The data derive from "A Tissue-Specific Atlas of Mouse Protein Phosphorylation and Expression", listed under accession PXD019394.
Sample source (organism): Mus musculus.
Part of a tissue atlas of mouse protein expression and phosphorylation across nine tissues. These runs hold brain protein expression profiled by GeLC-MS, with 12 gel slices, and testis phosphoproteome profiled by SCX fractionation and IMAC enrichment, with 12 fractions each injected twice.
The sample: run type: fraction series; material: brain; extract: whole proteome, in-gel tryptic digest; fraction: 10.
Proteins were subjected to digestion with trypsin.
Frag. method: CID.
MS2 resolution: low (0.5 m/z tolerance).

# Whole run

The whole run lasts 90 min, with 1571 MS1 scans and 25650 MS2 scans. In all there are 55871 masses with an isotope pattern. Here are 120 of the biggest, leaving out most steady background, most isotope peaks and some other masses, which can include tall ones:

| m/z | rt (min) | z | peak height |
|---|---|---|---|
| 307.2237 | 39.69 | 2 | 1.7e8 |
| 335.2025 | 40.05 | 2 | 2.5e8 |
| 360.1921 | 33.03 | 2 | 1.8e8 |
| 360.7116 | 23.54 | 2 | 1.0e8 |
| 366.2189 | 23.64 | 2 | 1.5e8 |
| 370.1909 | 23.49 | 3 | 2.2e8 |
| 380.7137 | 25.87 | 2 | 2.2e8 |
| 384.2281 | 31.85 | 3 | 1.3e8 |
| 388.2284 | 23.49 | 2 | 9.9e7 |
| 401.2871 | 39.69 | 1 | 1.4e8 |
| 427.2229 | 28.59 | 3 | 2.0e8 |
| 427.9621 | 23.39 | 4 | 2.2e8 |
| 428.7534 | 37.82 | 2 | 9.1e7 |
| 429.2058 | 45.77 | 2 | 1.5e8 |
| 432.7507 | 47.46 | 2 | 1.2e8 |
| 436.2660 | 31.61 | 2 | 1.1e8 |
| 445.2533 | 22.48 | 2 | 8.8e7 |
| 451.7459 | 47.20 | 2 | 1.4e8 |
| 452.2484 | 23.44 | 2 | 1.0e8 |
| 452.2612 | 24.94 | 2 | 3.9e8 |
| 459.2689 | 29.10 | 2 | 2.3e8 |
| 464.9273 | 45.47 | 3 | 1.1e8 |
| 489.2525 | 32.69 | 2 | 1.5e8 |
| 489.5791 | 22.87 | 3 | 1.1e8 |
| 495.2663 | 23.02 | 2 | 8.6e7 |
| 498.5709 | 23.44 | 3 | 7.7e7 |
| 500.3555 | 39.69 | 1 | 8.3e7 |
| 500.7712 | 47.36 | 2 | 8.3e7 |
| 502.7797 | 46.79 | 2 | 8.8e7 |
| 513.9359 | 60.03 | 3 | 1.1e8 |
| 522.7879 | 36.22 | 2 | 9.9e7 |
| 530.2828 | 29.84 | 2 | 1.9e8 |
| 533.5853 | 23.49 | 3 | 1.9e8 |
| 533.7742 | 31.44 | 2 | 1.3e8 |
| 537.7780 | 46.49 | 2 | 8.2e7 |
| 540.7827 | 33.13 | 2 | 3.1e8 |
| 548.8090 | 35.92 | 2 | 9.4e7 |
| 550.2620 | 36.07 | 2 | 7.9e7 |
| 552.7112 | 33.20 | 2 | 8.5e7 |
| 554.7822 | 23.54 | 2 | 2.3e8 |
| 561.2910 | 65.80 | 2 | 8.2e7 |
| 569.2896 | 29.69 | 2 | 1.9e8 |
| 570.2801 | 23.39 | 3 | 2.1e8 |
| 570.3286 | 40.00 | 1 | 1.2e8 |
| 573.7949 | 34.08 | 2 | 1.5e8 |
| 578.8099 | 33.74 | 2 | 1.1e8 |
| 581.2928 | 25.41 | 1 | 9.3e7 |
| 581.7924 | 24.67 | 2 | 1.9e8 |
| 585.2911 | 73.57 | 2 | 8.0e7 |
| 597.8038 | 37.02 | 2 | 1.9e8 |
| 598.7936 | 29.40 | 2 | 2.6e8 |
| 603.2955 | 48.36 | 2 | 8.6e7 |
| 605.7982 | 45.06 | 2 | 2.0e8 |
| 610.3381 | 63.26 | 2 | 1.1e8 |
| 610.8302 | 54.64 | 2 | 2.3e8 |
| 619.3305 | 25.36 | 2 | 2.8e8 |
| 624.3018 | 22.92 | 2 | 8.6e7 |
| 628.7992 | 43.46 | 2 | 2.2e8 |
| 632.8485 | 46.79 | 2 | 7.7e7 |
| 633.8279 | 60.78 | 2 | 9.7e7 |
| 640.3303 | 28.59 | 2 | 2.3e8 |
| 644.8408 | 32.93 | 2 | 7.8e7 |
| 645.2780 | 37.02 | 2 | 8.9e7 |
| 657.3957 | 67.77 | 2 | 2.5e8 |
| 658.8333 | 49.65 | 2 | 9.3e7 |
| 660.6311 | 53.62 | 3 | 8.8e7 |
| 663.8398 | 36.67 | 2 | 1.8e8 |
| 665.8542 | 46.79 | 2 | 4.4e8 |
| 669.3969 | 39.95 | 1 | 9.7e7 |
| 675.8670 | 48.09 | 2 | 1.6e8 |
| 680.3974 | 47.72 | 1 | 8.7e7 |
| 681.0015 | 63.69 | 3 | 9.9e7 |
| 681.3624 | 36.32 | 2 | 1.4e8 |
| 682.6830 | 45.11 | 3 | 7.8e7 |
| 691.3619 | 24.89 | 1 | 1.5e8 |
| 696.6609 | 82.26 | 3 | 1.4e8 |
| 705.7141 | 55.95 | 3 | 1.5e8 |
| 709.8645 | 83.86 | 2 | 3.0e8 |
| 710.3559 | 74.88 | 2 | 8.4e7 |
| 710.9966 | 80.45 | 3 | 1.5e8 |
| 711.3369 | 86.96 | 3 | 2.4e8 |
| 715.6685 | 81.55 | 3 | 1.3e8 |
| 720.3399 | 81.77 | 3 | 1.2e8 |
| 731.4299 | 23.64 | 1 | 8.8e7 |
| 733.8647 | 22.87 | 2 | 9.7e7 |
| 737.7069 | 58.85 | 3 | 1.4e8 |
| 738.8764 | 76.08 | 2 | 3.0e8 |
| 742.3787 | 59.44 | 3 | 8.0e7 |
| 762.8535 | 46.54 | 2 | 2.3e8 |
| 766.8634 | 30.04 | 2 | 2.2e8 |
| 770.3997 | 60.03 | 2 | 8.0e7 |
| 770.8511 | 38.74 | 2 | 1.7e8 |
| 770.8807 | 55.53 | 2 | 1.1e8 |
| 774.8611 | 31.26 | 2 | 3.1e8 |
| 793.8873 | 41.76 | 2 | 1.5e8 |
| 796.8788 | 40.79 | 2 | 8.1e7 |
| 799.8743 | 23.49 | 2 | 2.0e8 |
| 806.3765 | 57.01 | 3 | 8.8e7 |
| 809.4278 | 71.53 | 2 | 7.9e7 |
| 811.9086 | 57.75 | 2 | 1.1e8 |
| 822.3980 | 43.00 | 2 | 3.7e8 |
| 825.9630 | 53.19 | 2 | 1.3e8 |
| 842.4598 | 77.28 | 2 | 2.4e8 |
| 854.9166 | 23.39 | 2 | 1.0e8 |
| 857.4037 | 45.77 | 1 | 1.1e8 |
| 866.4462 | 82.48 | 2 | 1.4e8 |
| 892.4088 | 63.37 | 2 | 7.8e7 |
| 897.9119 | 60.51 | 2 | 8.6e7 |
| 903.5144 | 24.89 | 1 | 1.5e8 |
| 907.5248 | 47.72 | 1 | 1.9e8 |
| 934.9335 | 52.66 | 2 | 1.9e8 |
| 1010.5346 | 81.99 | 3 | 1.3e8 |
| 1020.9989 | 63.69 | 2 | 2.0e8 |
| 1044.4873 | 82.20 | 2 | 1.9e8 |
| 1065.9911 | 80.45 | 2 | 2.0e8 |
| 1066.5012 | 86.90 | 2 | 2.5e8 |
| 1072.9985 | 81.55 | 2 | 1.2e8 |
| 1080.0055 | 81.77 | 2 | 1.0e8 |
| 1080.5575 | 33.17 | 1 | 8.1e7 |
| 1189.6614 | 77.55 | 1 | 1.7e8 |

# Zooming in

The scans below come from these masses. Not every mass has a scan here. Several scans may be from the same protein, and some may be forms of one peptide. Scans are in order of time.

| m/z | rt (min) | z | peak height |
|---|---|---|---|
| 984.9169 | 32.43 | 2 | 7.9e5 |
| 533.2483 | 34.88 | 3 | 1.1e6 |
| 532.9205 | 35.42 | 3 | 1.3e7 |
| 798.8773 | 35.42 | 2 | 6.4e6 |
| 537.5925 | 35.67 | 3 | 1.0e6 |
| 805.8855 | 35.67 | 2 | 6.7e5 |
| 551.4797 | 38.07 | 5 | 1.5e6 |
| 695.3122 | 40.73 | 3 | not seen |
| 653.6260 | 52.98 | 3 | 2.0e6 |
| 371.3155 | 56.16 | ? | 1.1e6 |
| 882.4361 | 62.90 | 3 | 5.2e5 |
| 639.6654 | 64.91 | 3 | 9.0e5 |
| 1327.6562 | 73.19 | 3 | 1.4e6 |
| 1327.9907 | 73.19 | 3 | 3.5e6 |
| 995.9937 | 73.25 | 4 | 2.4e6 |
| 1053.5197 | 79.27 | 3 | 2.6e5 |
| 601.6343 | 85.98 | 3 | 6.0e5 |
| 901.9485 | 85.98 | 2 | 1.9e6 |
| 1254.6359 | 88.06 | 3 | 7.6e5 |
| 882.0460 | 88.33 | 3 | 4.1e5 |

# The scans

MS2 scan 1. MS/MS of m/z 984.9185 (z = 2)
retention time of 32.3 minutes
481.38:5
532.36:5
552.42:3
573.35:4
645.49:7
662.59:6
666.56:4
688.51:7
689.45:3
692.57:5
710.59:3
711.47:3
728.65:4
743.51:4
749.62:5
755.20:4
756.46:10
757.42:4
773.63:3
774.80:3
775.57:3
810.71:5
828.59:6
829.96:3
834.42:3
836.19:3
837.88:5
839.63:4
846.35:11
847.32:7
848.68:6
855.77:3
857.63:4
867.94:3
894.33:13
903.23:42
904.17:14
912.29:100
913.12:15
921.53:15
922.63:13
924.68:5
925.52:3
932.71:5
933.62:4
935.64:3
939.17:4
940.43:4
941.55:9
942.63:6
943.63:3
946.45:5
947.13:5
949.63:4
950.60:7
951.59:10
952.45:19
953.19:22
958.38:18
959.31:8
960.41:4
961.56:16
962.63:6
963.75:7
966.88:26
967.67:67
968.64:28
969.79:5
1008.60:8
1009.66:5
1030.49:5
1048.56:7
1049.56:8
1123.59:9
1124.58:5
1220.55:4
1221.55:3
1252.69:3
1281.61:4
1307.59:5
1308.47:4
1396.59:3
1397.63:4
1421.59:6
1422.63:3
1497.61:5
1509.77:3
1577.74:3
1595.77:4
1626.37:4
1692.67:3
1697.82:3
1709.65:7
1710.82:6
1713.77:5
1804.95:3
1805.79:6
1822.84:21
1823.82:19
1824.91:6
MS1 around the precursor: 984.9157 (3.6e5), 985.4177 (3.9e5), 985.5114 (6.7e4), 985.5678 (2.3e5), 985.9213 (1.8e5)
Proposed sequence: ALASETN[Deamidated]GTDSN[Deamidated]GSNSSNIQ - 98%
From: Protein phosphatase 3 catalytic subunit alpha (Ppp3ca, P63328)
Fragment matches:
573.35 b6
645.49 y6-NH3
688.51 b7
689.45 b7 isotope
846.35 b9
847.32 b9 isotope
921.53 y9
961.56 b10
962.63 b10 isotope
1008.60 y10
1009.66 y10 isotope
1030.49 b11-H2O
1048.56 b11
1123.59 y11
1124.58 y11 isotope
1220.55 b13
1221.55 b13 isotope
1281.61 y13
1307.59 b14
1308.47 b14 isotope
1396.59 y14
1421.59 b15
1422.63 b15 isotope
1497.61 y15
1577.74 b17-H2O
1595.77 b17
1692.67 b18-NH3
1713.77 y17
1804.95 b19-H2O
1805.79 b19-NH3
1822.84 b19
1823.82 b19 isotope

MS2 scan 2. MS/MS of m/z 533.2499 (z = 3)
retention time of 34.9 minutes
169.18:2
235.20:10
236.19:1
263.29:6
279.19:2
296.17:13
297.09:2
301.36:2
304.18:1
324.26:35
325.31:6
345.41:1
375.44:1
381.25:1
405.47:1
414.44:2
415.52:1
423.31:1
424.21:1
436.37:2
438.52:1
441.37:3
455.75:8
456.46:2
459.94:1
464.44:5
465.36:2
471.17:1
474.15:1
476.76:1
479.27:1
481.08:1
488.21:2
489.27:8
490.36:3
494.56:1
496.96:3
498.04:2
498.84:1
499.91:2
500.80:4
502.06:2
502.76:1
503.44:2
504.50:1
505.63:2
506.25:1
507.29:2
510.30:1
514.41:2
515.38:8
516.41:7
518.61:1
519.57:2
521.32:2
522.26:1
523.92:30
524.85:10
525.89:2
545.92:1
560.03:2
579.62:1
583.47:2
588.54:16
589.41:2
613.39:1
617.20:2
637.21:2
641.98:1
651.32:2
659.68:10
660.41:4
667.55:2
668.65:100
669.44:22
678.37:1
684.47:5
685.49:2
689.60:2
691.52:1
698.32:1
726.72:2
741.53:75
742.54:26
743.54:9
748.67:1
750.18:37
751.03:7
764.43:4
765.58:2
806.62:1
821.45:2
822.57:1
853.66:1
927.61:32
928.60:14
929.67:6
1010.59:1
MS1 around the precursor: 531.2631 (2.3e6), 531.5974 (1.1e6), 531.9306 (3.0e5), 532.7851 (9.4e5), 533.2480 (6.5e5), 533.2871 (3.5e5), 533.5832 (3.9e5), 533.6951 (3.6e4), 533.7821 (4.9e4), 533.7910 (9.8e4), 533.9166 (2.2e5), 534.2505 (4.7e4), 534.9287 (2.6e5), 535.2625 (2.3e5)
Proposed sequence: VYC[Carbamidomethyl]GHEYTVNN[Deamidated]LK - 75% or VYC[Carbamidomethyl]GHEYTVN[Deamidated]NLK - 20%
From: Hydroxyacylglutathione hydrolase, mitochondrial (Hagh, Q99KB8)
Fragment matches (best match):
235.20 a2
263.29 b2
489.27 y4
490.36 y4 isotope
496.96 b8-H2O^2+
560.03 y9^2+
588.54 y5 or y10^2+
659.68 y11-H2O^2+
668.65 y11^2+
689.60 y6
750.18 y12^2+

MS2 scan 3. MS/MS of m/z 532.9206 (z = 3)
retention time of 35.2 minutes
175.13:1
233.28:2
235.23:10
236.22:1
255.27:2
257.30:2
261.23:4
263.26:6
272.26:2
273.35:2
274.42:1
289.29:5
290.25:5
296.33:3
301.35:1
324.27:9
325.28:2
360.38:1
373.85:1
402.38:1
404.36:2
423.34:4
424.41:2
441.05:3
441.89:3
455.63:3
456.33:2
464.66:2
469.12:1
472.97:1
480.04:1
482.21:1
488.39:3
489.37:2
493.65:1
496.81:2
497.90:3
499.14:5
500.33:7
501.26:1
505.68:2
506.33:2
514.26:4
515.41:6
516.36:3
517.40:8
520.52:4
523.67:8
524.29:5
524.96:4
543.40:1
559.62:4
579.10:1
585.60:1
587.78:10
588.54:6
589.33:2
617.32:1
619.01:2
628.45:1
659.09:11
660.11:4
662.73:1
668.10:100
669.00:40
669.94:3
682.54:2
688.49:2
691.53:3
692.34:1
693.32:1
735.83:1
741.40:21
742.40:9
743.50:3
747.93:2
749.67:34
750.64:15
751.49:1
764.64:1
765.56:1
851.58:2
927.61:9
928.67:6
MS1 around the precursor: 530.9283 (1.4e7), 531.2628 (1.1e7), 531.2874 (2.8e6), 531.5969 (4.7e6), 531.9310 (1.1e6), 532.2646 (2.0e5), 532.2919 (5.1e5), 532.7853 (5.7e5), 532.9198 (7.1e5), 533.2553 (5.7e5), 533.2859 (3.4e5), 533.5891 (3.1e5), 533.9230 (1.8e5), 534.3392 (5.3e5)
Proposed sequence: VYC[Carbamidomethyl]GHEYTVNNLK - 99%
From: Hydroxyacylglutathione hydrolase, mitochondrial (Hagh, Q99KB8)
Fragment matches:
235.23 a2
263.26 b2
423.34 b3
488.39 y4
559.62 y9^2+
587.78 y10^2+
659.09 y11-H2O^2+
668.10 y11^2+
688.49 y6
749.67 y12^2+

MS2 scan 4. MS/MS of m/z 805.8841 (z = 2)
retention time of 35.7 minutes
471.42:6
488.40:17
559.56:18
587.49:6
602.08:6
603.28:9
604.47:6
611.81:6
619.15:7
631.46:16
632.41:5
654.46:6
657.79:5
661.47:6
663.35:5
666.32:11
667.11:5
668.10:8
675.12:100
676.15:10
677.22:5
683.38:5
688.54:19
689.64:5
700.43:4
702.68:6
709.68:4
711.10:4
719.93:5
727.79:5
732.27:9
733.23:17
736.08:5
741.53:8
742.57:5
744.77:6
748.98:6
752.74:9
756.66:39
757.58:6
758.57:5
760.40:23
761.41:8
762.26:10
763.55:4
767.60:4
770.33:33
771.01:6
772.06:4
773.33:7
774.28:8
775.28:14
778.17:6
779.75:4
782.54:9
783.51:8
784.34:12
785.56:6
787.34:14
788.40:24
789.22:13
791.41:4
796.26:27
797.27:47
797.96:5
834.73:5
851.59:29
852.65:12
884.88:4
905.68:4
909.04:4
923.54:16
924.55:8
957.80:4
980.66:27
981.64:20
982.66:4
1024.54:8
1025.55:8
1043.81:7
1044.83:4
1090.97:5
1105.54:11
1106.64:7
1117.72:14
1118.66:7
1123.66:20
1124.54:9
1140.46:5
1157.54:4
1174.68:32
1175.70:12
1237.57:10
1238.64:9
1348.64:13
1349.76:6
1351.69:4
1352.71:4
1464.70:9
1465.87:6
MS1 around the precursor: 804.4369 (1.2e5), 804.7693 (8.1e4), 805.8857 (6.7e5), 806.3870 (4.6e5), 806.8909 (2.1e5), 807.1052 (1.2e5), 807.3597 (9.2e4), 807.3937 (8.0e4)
Relative to scan 3, the neutral mass is about 14.01 Da heavier. Recurring here: scan 3's y4, y6 and y9^2+. Shifted by that mass, divided by the ion's charge: that scan's y11^2+ to 675.12, y12^2+ to 756.66.
Proposed sequence: VYC[Propionamide]GHEYTVNNLK - 90%
From: Hydroxyacylglutathione hydrolase, mitochondrial (Hagh, Q99KB8)
Fragment matches:
471.42 y4-NH3
488.40 y4
559.56 y9^2+
587.49 y5
631.46 b5
632.41 b5 isotope
675.12 y11^2+
688.54 y6
689.64 y6 isotope
756.66 y12^2+
760.40 b6
761.41 b6 isotope
797.27 prec-H2O^2+
851.59 y7
852.65 y7 isotope
923.54 b7
924.55 b7 isotope
980.66 y8
981.64 y8 isotope
1024.54 b8
1105.54 b9-H2O
1106.64 b9-H2O isotope
1117.72 y9
1118.66 y9 isotope
1123.66 b9
1124.54 b9 isotope
1174.68 y10
1175.70 y10 isotope
1237.57 b10
1238.64 b10 isotope
1348.64 y11
1349.76 y11 isotope
1351.69 b11
1352.71 b11 isotope
1464.70 b12
1465.87 b12 isotope

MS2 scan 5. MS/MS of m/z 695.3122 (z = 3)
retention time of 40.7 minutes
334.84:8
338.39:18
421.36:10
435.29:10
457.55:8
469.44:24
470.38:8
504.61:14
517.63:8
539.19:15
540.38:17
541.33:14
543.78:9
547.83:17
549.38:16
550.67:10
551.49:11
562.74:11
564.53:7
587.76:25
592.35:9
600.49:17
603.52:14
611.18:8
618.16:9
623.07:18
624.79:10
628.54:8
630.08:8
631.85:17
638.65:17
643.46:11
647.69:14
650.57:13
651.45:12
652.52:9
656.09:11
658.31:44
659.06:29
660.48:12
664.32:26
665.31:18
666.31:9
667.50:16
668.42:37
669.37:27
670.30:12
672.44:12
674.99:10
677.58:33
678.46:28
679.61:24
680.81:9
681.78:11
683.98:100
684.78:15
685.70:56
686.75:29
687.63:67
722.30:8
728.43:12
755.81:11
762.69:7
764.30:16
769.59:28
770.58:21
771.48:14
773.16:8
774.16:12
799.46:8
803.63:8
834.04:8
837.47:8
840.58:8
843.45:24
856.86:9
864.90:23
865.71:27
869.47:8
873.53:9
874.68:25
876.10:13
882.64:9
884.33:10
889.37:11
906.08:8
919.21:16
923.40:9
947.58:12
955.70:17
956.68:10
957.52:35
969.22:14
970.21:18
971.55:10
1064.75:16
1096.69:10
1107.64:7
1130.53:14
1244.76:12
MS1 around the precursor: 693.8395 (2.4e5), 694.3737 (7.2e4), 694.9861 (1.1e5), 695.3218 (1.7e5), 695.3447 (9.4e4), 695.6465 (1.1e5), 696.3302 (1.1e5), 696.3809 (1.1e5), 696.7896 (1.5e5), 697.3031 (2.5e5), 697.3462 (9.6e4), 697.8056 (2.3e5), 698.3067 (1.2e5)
Proposed sequence: KFVEVM[Oxidation]SEYN[Deamidated]ATQSDYR - 90%
From: Syntaxin-1A (Stx1a, O35526)
Fragment matches:
338.39 y2
540.38 y4
603.52 b5
623.07 b10^2+
658.31 b11^2+
668.42 y5
769.59 y6
773.16 b13^2+
837.47 b7
840.58 y7
955.70 b16^2+ or y8
1244.76 b10

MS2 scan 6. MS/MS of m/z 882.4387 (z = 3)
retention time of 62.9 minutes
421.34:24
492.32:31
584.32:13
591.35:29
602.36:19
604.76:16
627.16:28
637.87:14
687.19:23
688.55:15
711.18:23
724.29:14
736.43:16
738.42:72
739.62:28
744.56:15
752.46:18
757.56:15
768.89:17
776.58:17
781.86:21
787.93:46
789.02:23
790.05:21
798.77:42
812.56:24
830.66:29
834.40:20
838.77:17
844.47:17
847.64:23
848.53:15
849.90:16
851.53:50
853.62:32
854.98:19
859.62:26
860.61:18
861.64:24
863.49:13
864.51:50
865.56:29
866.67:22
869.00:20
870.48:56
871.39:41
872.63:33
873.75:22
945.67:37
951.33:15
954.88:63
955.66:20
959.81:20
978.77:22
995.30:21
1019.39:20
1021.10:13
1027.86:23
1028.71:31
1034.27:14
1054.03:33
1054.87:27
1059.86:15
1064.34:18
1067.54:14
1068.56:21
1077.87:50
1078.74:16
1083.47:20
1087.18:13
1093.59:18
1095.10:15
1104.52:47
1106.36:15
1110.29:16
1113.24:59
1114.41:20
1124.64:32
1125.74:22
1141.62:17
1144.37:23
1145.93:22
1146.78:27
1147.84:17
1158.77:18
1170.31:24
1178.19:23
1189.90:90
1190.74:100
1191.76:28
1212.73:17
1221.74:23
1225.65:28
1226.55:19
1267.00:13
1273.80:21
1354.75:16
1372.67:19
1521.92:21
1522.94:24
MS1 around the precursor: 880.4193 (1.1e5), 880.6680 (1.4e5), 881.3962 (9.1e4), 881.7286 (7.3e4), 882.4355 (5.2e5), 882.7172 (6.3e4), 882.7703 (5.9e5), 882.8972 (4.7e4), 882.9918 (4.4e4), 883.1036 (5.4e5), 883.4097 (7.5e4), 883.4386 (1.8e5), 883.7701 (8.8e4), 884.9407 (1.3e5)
Proposed sequence: FVSKPGSSEPSAVFTGDTLFVAGC[Carbamidomethyl]GK - 99%
From: Hydroxyacylglutathione hydrolase, mitochondrial (Hagh, Q99KB8)
Fragment matches:
421.34 y4
492.32 y5
591.35 y6
711.18 b14^2+
736.43 y14^2+
738.42 y7
847.64 b17^2+
851.53 y8
945.67 b19-H2O^2+
954.88 b19^2+
1067.54 y10
1077.87 b21^2+
1113.24 b22^2+
1124.64 y11
1125.74 y11 isotope
1141.62 b23^2+
1221.74 b24^2+
1225.65 y12
1226.55 y12 isotope
1273.80 b13
1372.67 y13

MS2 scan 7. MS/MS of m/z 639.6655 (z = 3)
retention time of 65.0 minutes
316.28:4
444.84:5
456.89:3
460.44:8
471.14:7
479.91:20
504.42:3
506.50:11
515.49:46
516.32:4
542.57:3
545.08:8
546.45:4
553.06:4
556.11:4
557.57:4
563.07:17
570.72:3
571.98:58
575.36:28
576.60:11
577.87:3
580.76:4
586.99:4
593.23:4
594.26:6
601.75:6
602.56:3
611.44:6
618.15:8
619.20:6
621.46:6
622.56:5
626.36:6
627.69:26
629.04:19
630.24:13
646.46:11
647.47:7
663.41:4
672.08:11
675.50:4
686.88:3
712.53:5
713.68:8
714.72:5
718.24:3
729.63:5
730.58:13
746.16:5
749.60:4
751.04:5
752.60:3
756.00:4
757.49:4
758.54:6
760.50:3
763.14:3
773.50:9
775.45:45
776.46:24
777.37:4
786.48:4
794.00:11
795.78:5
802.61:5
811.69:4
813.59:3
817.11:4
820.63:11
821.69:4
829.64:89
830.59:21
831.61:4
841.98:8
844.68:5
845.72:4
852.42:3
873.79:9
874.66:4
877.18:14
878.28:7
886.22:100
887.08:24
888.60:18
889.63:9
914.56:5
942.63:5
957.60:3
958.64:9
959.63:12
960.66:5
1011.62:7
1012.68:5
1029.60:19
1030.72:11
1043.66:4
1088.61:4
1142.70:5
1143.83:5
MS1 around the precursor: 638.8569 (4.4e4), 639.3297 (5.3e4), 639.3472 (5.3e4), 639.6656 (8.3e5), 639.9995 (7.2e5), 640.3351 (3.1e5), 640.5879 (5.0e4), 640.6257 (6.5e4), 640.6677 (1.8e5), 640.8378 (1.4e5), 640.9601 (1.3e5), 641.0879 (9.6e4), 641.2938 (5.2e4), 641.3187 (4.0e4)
Proposed sequence: QTLQSATVEAIEADEAIK - 99%
From: Protein phosphatase 3 catalytic subunit alpha (Ppp3ca, P63328)
Fragment matches:
460.44 y4
479.91 b9^2+
506.50 b10-H2O^2+
515.49 b10^2+
563.07 b11-H2O^2+
571.98 b11^2+
575.36 y5
611.44 b6-H2O
646.46 y6
730.58 b7
757.49 y7-H2O
775.45 y7
776.46 y7 isotope
794.00 b15^2+
820.63 b16-H2O^2+
829.64 b16^2+ or b8
877.18 b17-H2O^2+
886.22 b17^2+
888.60 y8
889.63 y8 isotope
958.64 b9
959.63 y9
960.66 y9 isotope
1029.60 b10
1030.72 b10 isotope
1088.61 y10
1142.70 b11

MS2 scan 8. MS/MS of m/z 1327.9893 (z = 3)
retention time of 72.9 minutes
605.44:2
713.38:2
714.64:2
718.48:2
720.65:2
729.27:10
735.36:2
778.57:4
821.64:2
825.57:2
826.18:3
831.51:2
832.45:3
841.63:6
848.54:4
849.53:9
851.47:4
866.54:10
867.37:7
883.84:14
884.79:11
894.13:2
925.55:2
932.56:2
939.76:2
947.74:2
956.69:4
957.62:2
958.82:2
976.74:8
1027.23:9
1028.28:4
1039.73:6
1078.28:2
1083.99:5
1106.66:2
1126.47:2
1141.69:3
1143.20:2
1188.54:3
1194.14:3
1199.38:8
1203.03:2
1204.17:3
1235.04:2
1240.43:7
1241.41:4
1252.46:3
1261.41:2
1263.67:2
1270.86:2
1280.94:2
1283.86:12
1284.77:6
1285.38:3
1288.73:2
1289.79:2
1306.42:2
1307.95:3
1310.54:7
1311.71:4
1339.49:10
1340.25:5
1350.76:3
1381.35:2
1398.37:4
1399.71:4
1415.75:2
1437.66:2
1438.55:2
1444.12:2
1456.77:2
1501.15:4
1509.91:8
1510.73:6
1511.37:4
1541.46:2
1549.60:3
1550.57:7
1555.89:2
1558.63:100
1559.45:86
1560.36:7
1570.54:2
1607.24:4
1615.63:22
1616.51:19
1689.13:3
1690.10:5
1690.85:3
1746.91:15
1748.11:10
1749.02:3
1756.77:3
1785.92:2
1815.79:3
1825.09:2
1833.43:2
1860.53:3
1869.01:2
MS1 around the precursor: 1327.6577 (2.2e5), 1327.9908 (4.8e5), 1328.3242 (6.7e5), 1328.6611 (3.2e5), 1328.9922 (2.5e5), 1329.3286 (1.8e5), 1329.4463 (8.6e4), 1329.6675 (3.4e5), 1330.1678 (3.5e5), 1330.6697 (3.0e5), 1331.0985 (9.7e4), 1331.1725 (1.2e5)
Proposed sequence: VYNLDFNPPQVQGIDDITGEPLVQ[Deamidated]QEDDKPEAVAAR - 10% or VYNLDFN[Deamidated]PPQVQGIDDITGEPLVQQEDDKPEAVAAR - 10% or VYNLDFNPPQVQGIDDITGEPLVQQ[Deamidated]EDDKPEAVAAR - 10% or VYNLDFNPPQVQ[Deamidated]GIDDITGEPLVQQEDDKPEAVAAR - 10%
From: Adenylate kinase 4, mitochondrial (Ak4, Q9WUR9), if the peptide is right
Fragment matches (best match):
729.27 y13^2+
841.63 y8
849.53 b7-NH3
866.54 b7
883.84 y16^2+
956.69 y9
957.62 y9 isotope
976.74 y18^2+
1027.23 y19^2+
1141.69 y21^2+
1188.54 b10
1283.86 y24^2+
1339.49 y25-H2O^2+ or y25-NH3^2+
1509.91 y28^2+
1558.63 y29^2+
1615.63 y30^2+
1746.91 y32^2+
1815.79 b16
1869.01 b34^2+

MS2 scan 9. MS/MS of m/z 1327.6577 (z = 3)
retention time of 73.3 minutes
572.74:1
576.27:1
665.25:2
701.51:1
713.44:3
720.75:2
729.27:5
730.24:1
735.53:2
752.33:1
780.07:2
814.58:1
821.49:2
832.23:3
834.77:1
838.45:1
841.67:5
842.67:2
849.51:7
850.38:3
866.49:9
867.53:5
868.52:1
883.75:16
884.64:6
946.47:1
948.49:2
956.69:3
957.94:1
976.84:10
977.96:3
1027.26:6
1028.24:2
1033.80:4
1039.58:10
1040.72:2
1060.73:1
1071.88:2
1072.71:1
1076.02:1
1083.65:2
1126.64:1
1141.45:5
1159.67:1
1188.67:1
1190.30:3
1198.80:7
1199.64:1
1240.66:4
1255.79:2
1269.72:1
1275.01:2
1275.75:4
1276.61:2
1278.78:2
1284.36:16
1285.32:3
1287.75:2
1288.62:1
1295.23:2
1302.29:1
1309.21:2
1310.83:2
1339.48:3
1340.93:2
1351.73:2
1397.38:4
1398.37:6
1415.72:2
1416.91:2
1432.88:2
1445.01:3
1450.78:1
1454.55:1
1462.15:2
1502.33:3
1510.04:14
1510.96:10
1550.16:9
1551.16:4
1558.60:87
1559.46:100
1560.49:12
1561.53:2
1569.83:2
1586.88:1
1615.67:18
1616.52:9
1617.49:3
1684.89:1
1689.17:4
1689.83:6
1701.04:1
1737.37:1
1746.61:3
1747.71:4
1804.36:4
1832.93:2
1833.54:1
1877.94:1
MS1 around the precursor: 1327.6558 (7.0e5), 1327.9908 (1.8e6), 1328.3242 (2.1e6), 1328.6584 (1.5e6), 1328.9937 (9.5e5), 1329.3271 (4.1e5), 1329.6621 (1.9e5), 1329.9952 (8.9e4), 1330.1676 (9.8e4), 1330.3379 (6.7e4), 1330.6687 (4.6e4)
Proposed sequence: VYNLDFNPPQVQGIDDITGEPLVQQEDDKPEAVAAR - 99%
From: Adenylate kinase 4, mitochondrial (Ak4, Q9WUR9)
Fragment matches:
713.44 y7
841.67 y8
842.67 y8 isotope
866.49 b7
867.53 b7 isotope
883.75 y16^2+
956.69 y9
976.84 y18^2+
1027.26 y19^2+
1039.58 y29^3+
1083.65 y20^2+
1198.80 y22^2+
1287.75 b11
1288.62 b11 isotope
1397.38 y26^2+
1510.04 y28^2+
1550.16 y29-NH3^2+
1558.60 y29^2+
1615.67 y30^2+
1689.17 y31^2+
1746.61 y32^2+
1832.93 b33^2+

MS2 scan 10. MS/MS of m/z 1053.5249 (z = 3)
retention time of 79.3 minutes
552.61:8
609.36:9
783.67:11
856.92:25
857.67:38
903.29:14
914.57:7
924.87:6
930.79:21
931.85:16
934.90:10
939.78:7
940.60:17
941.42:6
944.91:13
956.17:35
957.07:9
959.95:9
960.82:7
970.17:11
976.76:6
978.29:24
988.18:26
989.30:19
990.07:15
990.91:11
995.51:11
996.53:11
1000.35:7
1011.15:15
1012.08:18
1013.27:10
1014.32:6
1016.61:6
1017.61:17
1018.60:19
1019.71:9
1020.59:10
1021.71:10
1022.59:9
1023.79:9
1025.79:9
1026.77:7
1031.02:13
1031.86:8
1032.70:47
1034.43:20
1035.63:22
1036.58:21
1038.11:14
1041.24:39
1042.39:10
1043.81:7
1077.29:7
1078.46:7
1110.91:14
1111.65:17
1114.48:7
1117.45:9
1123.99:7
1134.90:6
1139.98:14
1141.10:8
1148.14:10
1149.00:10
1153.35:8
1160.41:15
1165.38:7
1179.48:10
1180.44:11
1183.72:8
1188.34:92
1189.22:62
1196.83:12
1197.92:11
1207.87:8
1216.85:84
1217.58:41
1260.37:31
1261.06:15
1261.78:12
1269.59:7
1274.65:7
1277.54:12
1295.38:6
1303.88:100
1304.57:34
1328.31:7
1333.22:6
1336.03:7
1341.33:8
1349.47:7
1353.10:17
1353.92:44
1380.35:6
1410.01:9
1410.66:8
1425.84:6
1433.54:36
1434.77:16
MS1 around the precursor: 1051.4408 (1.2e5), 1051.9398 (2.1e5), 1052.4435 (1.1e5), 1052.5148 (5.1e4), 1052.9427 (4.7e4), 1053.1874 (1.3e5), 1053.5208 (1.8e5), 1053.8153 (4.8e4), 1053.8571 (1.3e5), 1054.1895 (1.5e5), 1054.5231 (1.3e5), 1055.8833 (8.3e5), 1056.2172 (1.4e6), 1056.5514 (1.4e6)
Proposed sequence: LLILVSSGPGVFGNDEN[Deamidated]EFIC[Carbamidomethyl]HLGQPGC[Carbamidomethyl]K - 45% or LLILVSSGPGVFGN[Deamidated]DENEFIC[Carbamidomethyl]HLGQPGC[Carbamidomethyl]K - 20% or LLILVSSGPGVFGNDENEFIC[Carbamidomethyl]HLGQ[Deamidated]PGC[Carbamidomethyl]K - 15% or LLILVSSGPGVFGNDENEFIC[Carbamidomethyl]HLGQPGC[Carbamidomethyl]K at M+1 - 10%
From: Gap junction gamma-3 protein (Gjc3, Q921C1)
Fragment matches (best match):
552.61 b5
783.67 b8
857.67 b17^2+
959.95 y16^2+
995.51 b19^2+
1018.60 b11-H2O
1019.71 b11-H2O isotope
1111.65 y19^2+
1139.98 y20^2+
1183.72 b12
1188.34 y21^2+
1216.85 y22^2+
1260.37 y23^2+
1303.88 y24^2+
1353.92 y25^2+
1410.01 y26^2+

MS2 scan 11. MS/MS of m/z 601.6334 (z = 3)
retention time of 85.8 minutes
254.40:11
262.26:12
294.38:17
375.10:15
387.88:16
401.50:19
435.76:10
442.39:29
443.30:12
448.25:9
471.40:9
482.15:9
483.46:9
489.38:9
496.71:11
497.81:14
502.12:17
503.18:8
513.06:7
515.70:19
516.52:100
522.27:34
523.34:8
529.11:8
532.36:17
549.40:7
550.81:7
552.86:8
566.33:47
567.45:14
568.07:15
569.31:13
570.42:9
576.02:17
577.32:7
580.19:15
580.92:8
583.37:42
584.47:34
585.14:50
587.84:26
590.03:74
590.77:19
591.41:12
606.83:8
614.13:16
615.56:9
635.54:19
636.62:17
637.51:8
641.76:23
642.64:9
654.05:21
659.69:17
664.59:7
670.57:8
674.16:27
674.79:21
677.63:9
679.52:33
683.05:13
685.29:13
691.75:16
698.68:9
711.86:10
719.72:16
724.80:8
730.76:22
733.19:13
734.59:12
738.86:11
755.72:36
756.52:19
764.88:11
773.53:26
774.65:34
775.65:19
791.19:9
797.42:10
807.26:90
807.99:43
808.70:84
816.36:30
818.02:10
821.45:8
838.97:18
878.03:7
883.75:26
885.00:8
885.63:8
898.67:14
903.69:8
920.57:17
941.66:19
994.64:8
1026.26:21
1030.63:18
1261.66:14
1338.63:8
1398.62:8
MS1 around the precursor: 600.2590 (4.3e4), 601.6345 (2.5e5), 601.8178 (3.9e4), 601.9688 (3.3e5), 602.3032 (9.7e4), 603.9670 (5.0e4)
Proposed sequence: TAGDTLDVFTM[Oxidation]IDIFK - 98%
From: Neuronal membrane glycoprotein M6-a (Gpm6a, P35802)
Fragment matches:
294.38 y2
522.27 y4
523.34 y4 isotope
585.14 b11^2+
635.54 y5
641.76 b12^2+
670.57 y11-H2O^2+
679.52 y11^2+
755.72 b14^2+
773.53 b8
807.26 y14-H2O^2+
816.36 y14^2+
883.75 y7
920.57 b9
1030.63 y8

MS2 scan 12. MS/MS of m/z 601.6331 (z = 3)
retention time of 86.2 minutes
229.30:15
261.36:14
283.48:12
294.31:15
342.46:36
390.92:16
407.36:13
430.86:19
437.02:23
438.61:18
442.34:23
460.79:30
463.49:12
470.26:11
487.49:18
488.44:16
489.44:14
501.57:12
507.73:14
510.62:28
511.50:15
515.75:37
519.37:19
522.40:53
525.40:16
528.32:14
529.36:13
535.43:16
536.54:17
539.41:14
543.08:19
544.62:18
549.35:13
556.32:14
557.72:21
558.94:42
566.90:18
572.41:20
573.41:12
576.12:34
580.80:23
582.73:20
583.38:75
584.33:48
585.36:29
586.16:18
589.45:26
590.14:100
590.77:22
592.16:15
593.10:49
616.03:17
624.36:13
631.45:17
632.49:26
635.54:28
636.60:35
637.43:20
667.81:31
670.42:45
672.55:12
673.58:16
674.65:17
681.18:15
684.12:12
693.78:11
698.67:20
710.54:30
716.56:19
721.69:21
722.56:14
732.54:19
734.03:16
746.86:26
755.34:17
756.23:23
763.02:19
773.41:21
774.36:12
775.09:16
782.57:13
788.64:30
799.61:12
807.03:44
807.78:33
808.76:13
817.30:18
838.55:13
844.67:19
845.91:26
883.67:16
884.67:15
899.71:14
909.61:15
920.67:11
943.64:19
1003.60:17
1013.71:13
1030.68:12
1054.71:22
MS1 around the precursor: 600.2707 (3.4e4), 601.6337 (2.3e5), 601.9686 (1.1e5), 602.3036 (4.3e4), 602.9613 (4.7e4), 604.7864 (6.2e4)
Same precursor as scan 11 and at about the same time. The peaks in common include that scan's b8, y2, y4, y5, y7 and y8.
Proposed sequence: TAGDTLDVFTM[Oxidation]IDIFK - 99%
From: Neuronal membrane glycoprotein M6-a (Gpm6a, P35802)
Fragment matches:
294.31 y2
407.36 y3
460.79 b9^2+
515.75 y8^2+
522.40 y4
576.12 b11-H2O^2+
635.54 y5
773.41 b8
774.36 b8 isotope
782.57 y6
883.67 y7
1030.68 y8

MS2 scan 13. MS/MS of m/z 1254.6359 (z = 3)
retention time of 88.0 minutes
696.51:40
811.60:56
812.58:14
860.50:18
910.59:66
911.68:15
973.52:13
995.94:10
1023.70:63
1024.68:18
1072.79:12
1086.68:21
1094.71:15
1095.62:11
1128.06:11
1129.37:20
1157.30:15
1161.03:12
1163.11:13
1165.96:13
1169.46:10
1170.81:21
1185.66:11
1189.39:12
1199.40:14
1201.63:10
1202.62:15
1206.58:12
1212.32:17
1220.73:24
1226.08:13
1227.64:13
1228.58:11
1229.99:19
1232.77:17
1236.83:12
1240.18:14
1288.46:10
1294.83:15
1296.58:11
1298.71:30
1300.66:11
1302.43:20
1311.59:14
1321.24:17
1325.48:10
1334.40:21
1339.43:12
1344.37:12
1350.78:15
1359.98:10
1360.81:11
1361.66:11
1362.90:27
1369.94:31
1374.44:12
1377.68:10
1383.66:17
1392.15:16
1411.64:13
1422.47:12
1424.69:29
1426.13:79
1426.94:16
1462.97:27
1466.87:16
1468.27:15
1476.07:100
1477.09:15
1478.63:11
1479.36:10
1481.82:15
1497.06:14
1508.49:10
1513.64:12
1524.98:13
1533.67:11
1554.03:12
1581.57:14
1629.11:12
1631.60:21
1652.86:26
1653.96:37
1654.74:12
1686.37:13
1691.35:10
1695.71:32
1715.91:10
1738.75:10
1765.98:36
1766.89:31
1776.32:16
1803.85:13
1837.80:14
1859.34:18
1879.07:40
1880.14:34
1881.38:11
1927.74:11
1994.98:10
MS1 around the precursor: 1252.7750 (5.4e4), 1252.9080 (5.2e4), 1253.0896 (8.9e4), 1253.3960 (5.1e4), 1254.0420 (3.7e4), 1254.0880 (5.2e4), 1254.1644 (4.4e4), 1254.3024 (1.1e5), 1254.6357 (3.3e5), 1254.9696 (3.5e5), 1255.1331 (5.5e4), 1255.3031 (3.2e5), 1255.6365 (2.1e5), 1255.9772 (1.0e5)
Proposed sequence: VELLPALTDNYM[Oxidation]YLIIDEDTQEAAIVDPVQPQK at M+1 - 50% or VELLPALTDN[Deamidated]YM[Oxidation]YLIIDEDTQEAAIVDPVQPQK - 45%
From: Hydroxyacylglutathione hydrolase, mitochondrial (Hagh, Q99KB8)
Fragment matches (best match):
696.51 y6
811.60 y7
812.58 y7 isotope
910.59 y8
911.68 y8 isotope
1023.70 y9
1024.68 y9 isotope
1094.71 y10
1095.62 y10 isotope
1294.83 y12
1298.71 b22^2+
1334.40 b23^2+
1369.94 b24^2+
1426.13 b25^2+
1462.97 y25^2+
1476.07 b26^2+
1513.64 y26^2+
1631.60 b29^2+
1652.86 b14
1653.96 y29^2+
1695.71 b30^2+
1765.98 b15
1766.89 b15 isotope
1879.07 b16
1880.14 b16 isotope

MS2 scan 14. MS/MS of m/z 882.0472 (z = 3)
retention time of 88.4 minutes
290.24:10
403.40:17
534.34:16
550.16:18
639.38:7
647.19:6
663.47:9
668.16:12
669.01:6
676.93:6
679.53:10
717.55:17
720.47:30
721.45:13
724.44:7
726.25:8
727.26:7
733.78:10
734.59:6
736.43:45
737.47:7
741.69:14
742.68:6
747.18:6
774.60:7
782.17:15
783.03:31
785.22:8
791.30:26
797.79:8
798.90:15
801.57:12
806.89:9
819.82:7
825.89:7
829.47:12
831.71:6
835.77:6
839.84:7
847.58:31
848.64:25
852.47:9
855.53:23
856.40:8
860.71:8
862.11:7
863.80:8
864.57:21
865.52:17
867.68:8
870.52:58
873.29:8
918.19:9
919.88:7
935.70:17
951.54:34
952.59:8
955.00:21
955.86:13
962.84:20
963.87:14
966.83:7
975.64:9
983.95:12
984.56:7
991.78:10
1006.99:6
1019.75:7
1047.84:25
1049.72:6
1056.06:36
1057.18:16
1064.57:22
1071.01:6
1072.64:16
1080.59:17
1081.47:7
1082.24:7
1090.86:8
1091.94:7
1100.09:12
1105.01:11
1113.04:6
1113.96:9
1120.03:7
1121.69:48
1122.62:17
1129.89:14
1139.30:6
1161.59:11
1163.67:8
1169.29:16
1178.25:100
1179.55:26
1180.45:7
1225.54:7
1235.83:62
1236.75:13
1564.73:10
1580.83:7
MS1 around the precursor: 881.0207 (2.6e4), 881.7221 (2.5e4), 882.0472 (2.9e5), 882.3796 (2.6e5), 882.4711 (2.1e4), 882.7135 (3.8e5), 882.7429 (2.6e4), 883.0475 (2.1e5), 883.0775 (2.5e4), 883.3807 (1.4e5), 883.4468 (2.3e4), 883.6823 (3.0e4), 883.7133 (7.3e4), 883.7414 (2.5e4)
Proposed sequence: ELHDMFMDMAMLVESQGEM[Oxidation]IDR - 60% or ELHDMFMDM[Oxidation]AMLVESQGEMIDR - 15% or ELHDMFMDMAM[Oxidation]LVESQGEMIDR - 10% or ELHDMFM[Oxidation]DMAMLVESQGEMIDR - 5%
From: Syntaxin-1A (Stx1a, O35526)
Fragment matches (best match):
290.24 y2
403.40 y3
550.16 y4
647.19 y11^2+
676.93 b11^2+
679.53 y5
724.44 b12-H2O^2+
733.78 b12^2+
736.43 y6
737.47 y6 isotope
783.03 b13^2+
801.57 y20^3+
847.58 b14^2+
862.11 y15-H2O^2+
864.57 y7
951.54 y8
952.59 y8 isotope
955.00 b16^2+
1080.59 y9
1081.47 y9 isotope
1121.69 b19^2+
1161.59 y10-H2O
1169.29 b20-H2O^2+
1178.25 b20^2+
1179.55 y10
1180.45 y10 isotope
1235.83 b21^2+
1564.73 b13

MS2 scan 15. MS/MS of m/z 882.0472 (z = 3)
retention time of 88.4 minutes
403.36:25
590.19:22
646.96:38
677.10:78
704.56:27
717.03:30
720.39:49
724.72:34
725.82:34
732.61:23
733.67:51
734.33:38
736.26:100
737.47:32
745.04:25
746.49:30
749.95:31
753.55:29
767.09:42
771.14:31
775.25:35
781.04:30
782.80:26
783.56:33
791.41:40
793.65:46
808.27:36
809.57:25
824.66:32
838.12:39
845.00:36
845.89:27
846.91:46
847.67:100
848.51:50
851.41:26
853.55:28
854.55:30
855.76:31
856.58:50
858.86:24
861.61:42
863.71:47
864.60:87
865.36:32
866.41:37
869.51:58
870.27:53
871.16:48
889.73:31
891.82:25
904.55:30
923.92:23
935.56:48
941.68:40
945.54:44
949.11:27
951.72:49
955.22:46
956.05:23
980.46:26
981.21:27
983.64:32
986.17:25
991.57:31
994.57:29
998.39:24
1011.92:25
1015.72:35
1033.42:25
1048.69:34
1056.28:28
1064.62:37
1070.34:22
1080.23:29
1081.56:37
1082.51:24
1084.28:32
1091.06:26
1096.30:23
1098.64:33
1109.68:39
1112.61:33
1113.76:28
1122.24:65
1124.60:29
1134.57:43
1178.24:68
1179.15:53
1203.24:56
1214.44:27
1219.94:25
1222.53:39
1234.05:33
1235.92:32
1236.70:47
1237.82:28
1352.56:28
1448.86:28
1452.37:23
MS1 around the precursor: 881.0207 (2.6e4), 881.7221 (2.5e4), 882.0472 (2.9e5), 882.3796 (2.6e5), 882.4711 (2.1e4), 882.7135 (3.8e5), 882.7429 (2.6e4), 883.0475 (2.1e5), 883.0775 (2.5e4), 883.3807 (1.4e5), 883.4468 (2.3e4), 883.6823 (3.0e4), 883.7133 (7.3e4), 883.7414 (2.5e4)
Proposed sequence: ELHDMFMDMAMLVESQGEM[Oxidation]IDR - 85%
From: Syntaxin-1A (Stx1a, O35526)
Fragment matches:
403.36 y3
646.96 y11^2+
677.10 b11^2+
733.67 b12^2+
736.26 y6
782.80 b13^2+
847.67 b14^2+
864.60 y7
904.55 b7
951.72 y8
955.22 b16^2+
983.64 b17^2+
1178.24 b20^2+
1235.92 b21^2+
1352.56 b11

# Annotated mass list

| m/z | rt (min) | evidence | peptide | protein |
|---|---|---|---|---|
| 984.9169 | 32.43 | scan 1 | ALASETN[Deamidated]GTDSN[Deamidated]GSNSSNIQ | Ppp3ca |
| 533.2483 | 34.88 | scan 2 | VYC[Carbamidomethyl]GHEYTVNN[Deamidated]LK (site uncertain) | Hagh |
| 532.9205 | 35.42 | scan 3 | VYC[Carbamidomethyl]GHEYTVNNLK | Hagh |
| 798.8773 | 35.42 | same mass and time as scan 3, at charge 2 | VYC[Carbamidomethyl]GHEYTVNNLK | Hagh |
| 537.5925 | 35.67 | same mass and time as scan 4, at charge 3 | VYC[Propionamide]GHEYTVNNLK | Hagh |
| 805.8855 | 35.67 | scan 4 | VYC[Propionamide]GHEYTVNNLK | Hagh |
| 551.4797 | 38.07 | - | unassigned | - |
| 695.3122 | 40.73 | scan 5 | KFVEVM[Oxidation]SEYN[Deamidated]ATQSDYR | Stx1a |
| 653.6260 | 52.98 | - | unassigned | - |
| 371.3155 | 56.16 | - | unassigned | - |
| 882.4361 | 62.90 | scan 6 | FVSKPGSSEPSAVFTGDTLFVAGC[Carbamidomethyl]GK | Hagh |
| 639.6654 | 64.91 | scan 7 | QTLQSATVEAIEADEAIK | Ppp3ca |
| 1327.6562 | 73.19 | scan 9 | VYNLDFNPPQVQGIDDITGEPLVQQEDDKPEAVAAR | Ak4 |
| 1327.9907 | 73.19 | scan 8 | VYNLDFNPPQVQGIDDITGEPLVQ[Deamidated]QEDDKPEAVAAR (only a guess) | Ak4, if the peptide is right |
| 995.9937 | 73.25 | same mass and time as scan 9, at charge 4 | VYNLDFNPPQVQGIDDITGEPLVQQEDDKPEAVAAR | Ak4 |
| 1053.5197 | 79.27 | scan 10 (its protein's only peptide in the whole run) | LLILVSSGPGVFGNDEN[Deamidated]EFIC[Carbamidomethyl]HLGQPGC[Carbamidomethyl]K (uncertain) | Gjc3 (rests on one peptide) |
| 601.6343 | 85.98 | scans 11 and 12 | TAGDTLDVFTM[Oxidation]IDIFK | Gpm6a |
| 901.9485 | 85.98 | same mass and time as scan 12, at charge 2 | TAGDTLDVFTM[Oxidation]IDIFK | Gpm6a |
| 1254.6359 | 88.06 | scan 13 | VELLPALTDNYM[Oxidation]YLIIDEDTQEAAIVDPVQPQK at M+1 (uncertain) | Hagh |
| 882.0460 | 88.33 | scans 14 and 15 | ELHDMFMDMAMLVESQGEM[Oxidation]IDR | Stx1a |

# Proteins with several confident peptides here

- Scans 1 and 7: 2 peptides of Protein phosphatase 3 catalytic subunit alpha (Ppp3ca, P63328). These scans cover residues 442-459 and 502-521 of its 521 residues.
- Scans 2, 3, 4, 6 and 13: 3 peptides of Hydroxyacylglutathione hydrolase, mitochondrial (Hagh, Q99KB8). These scans cover residues 52-84, 167-192 and 218-230 of its 309 residues.
- Scans 5, 14 and 15: 2 peptides of Syntaxin-1A (Stx1a, O35526). These scans cover residues 126-142 and 211-232 of its 288 residues.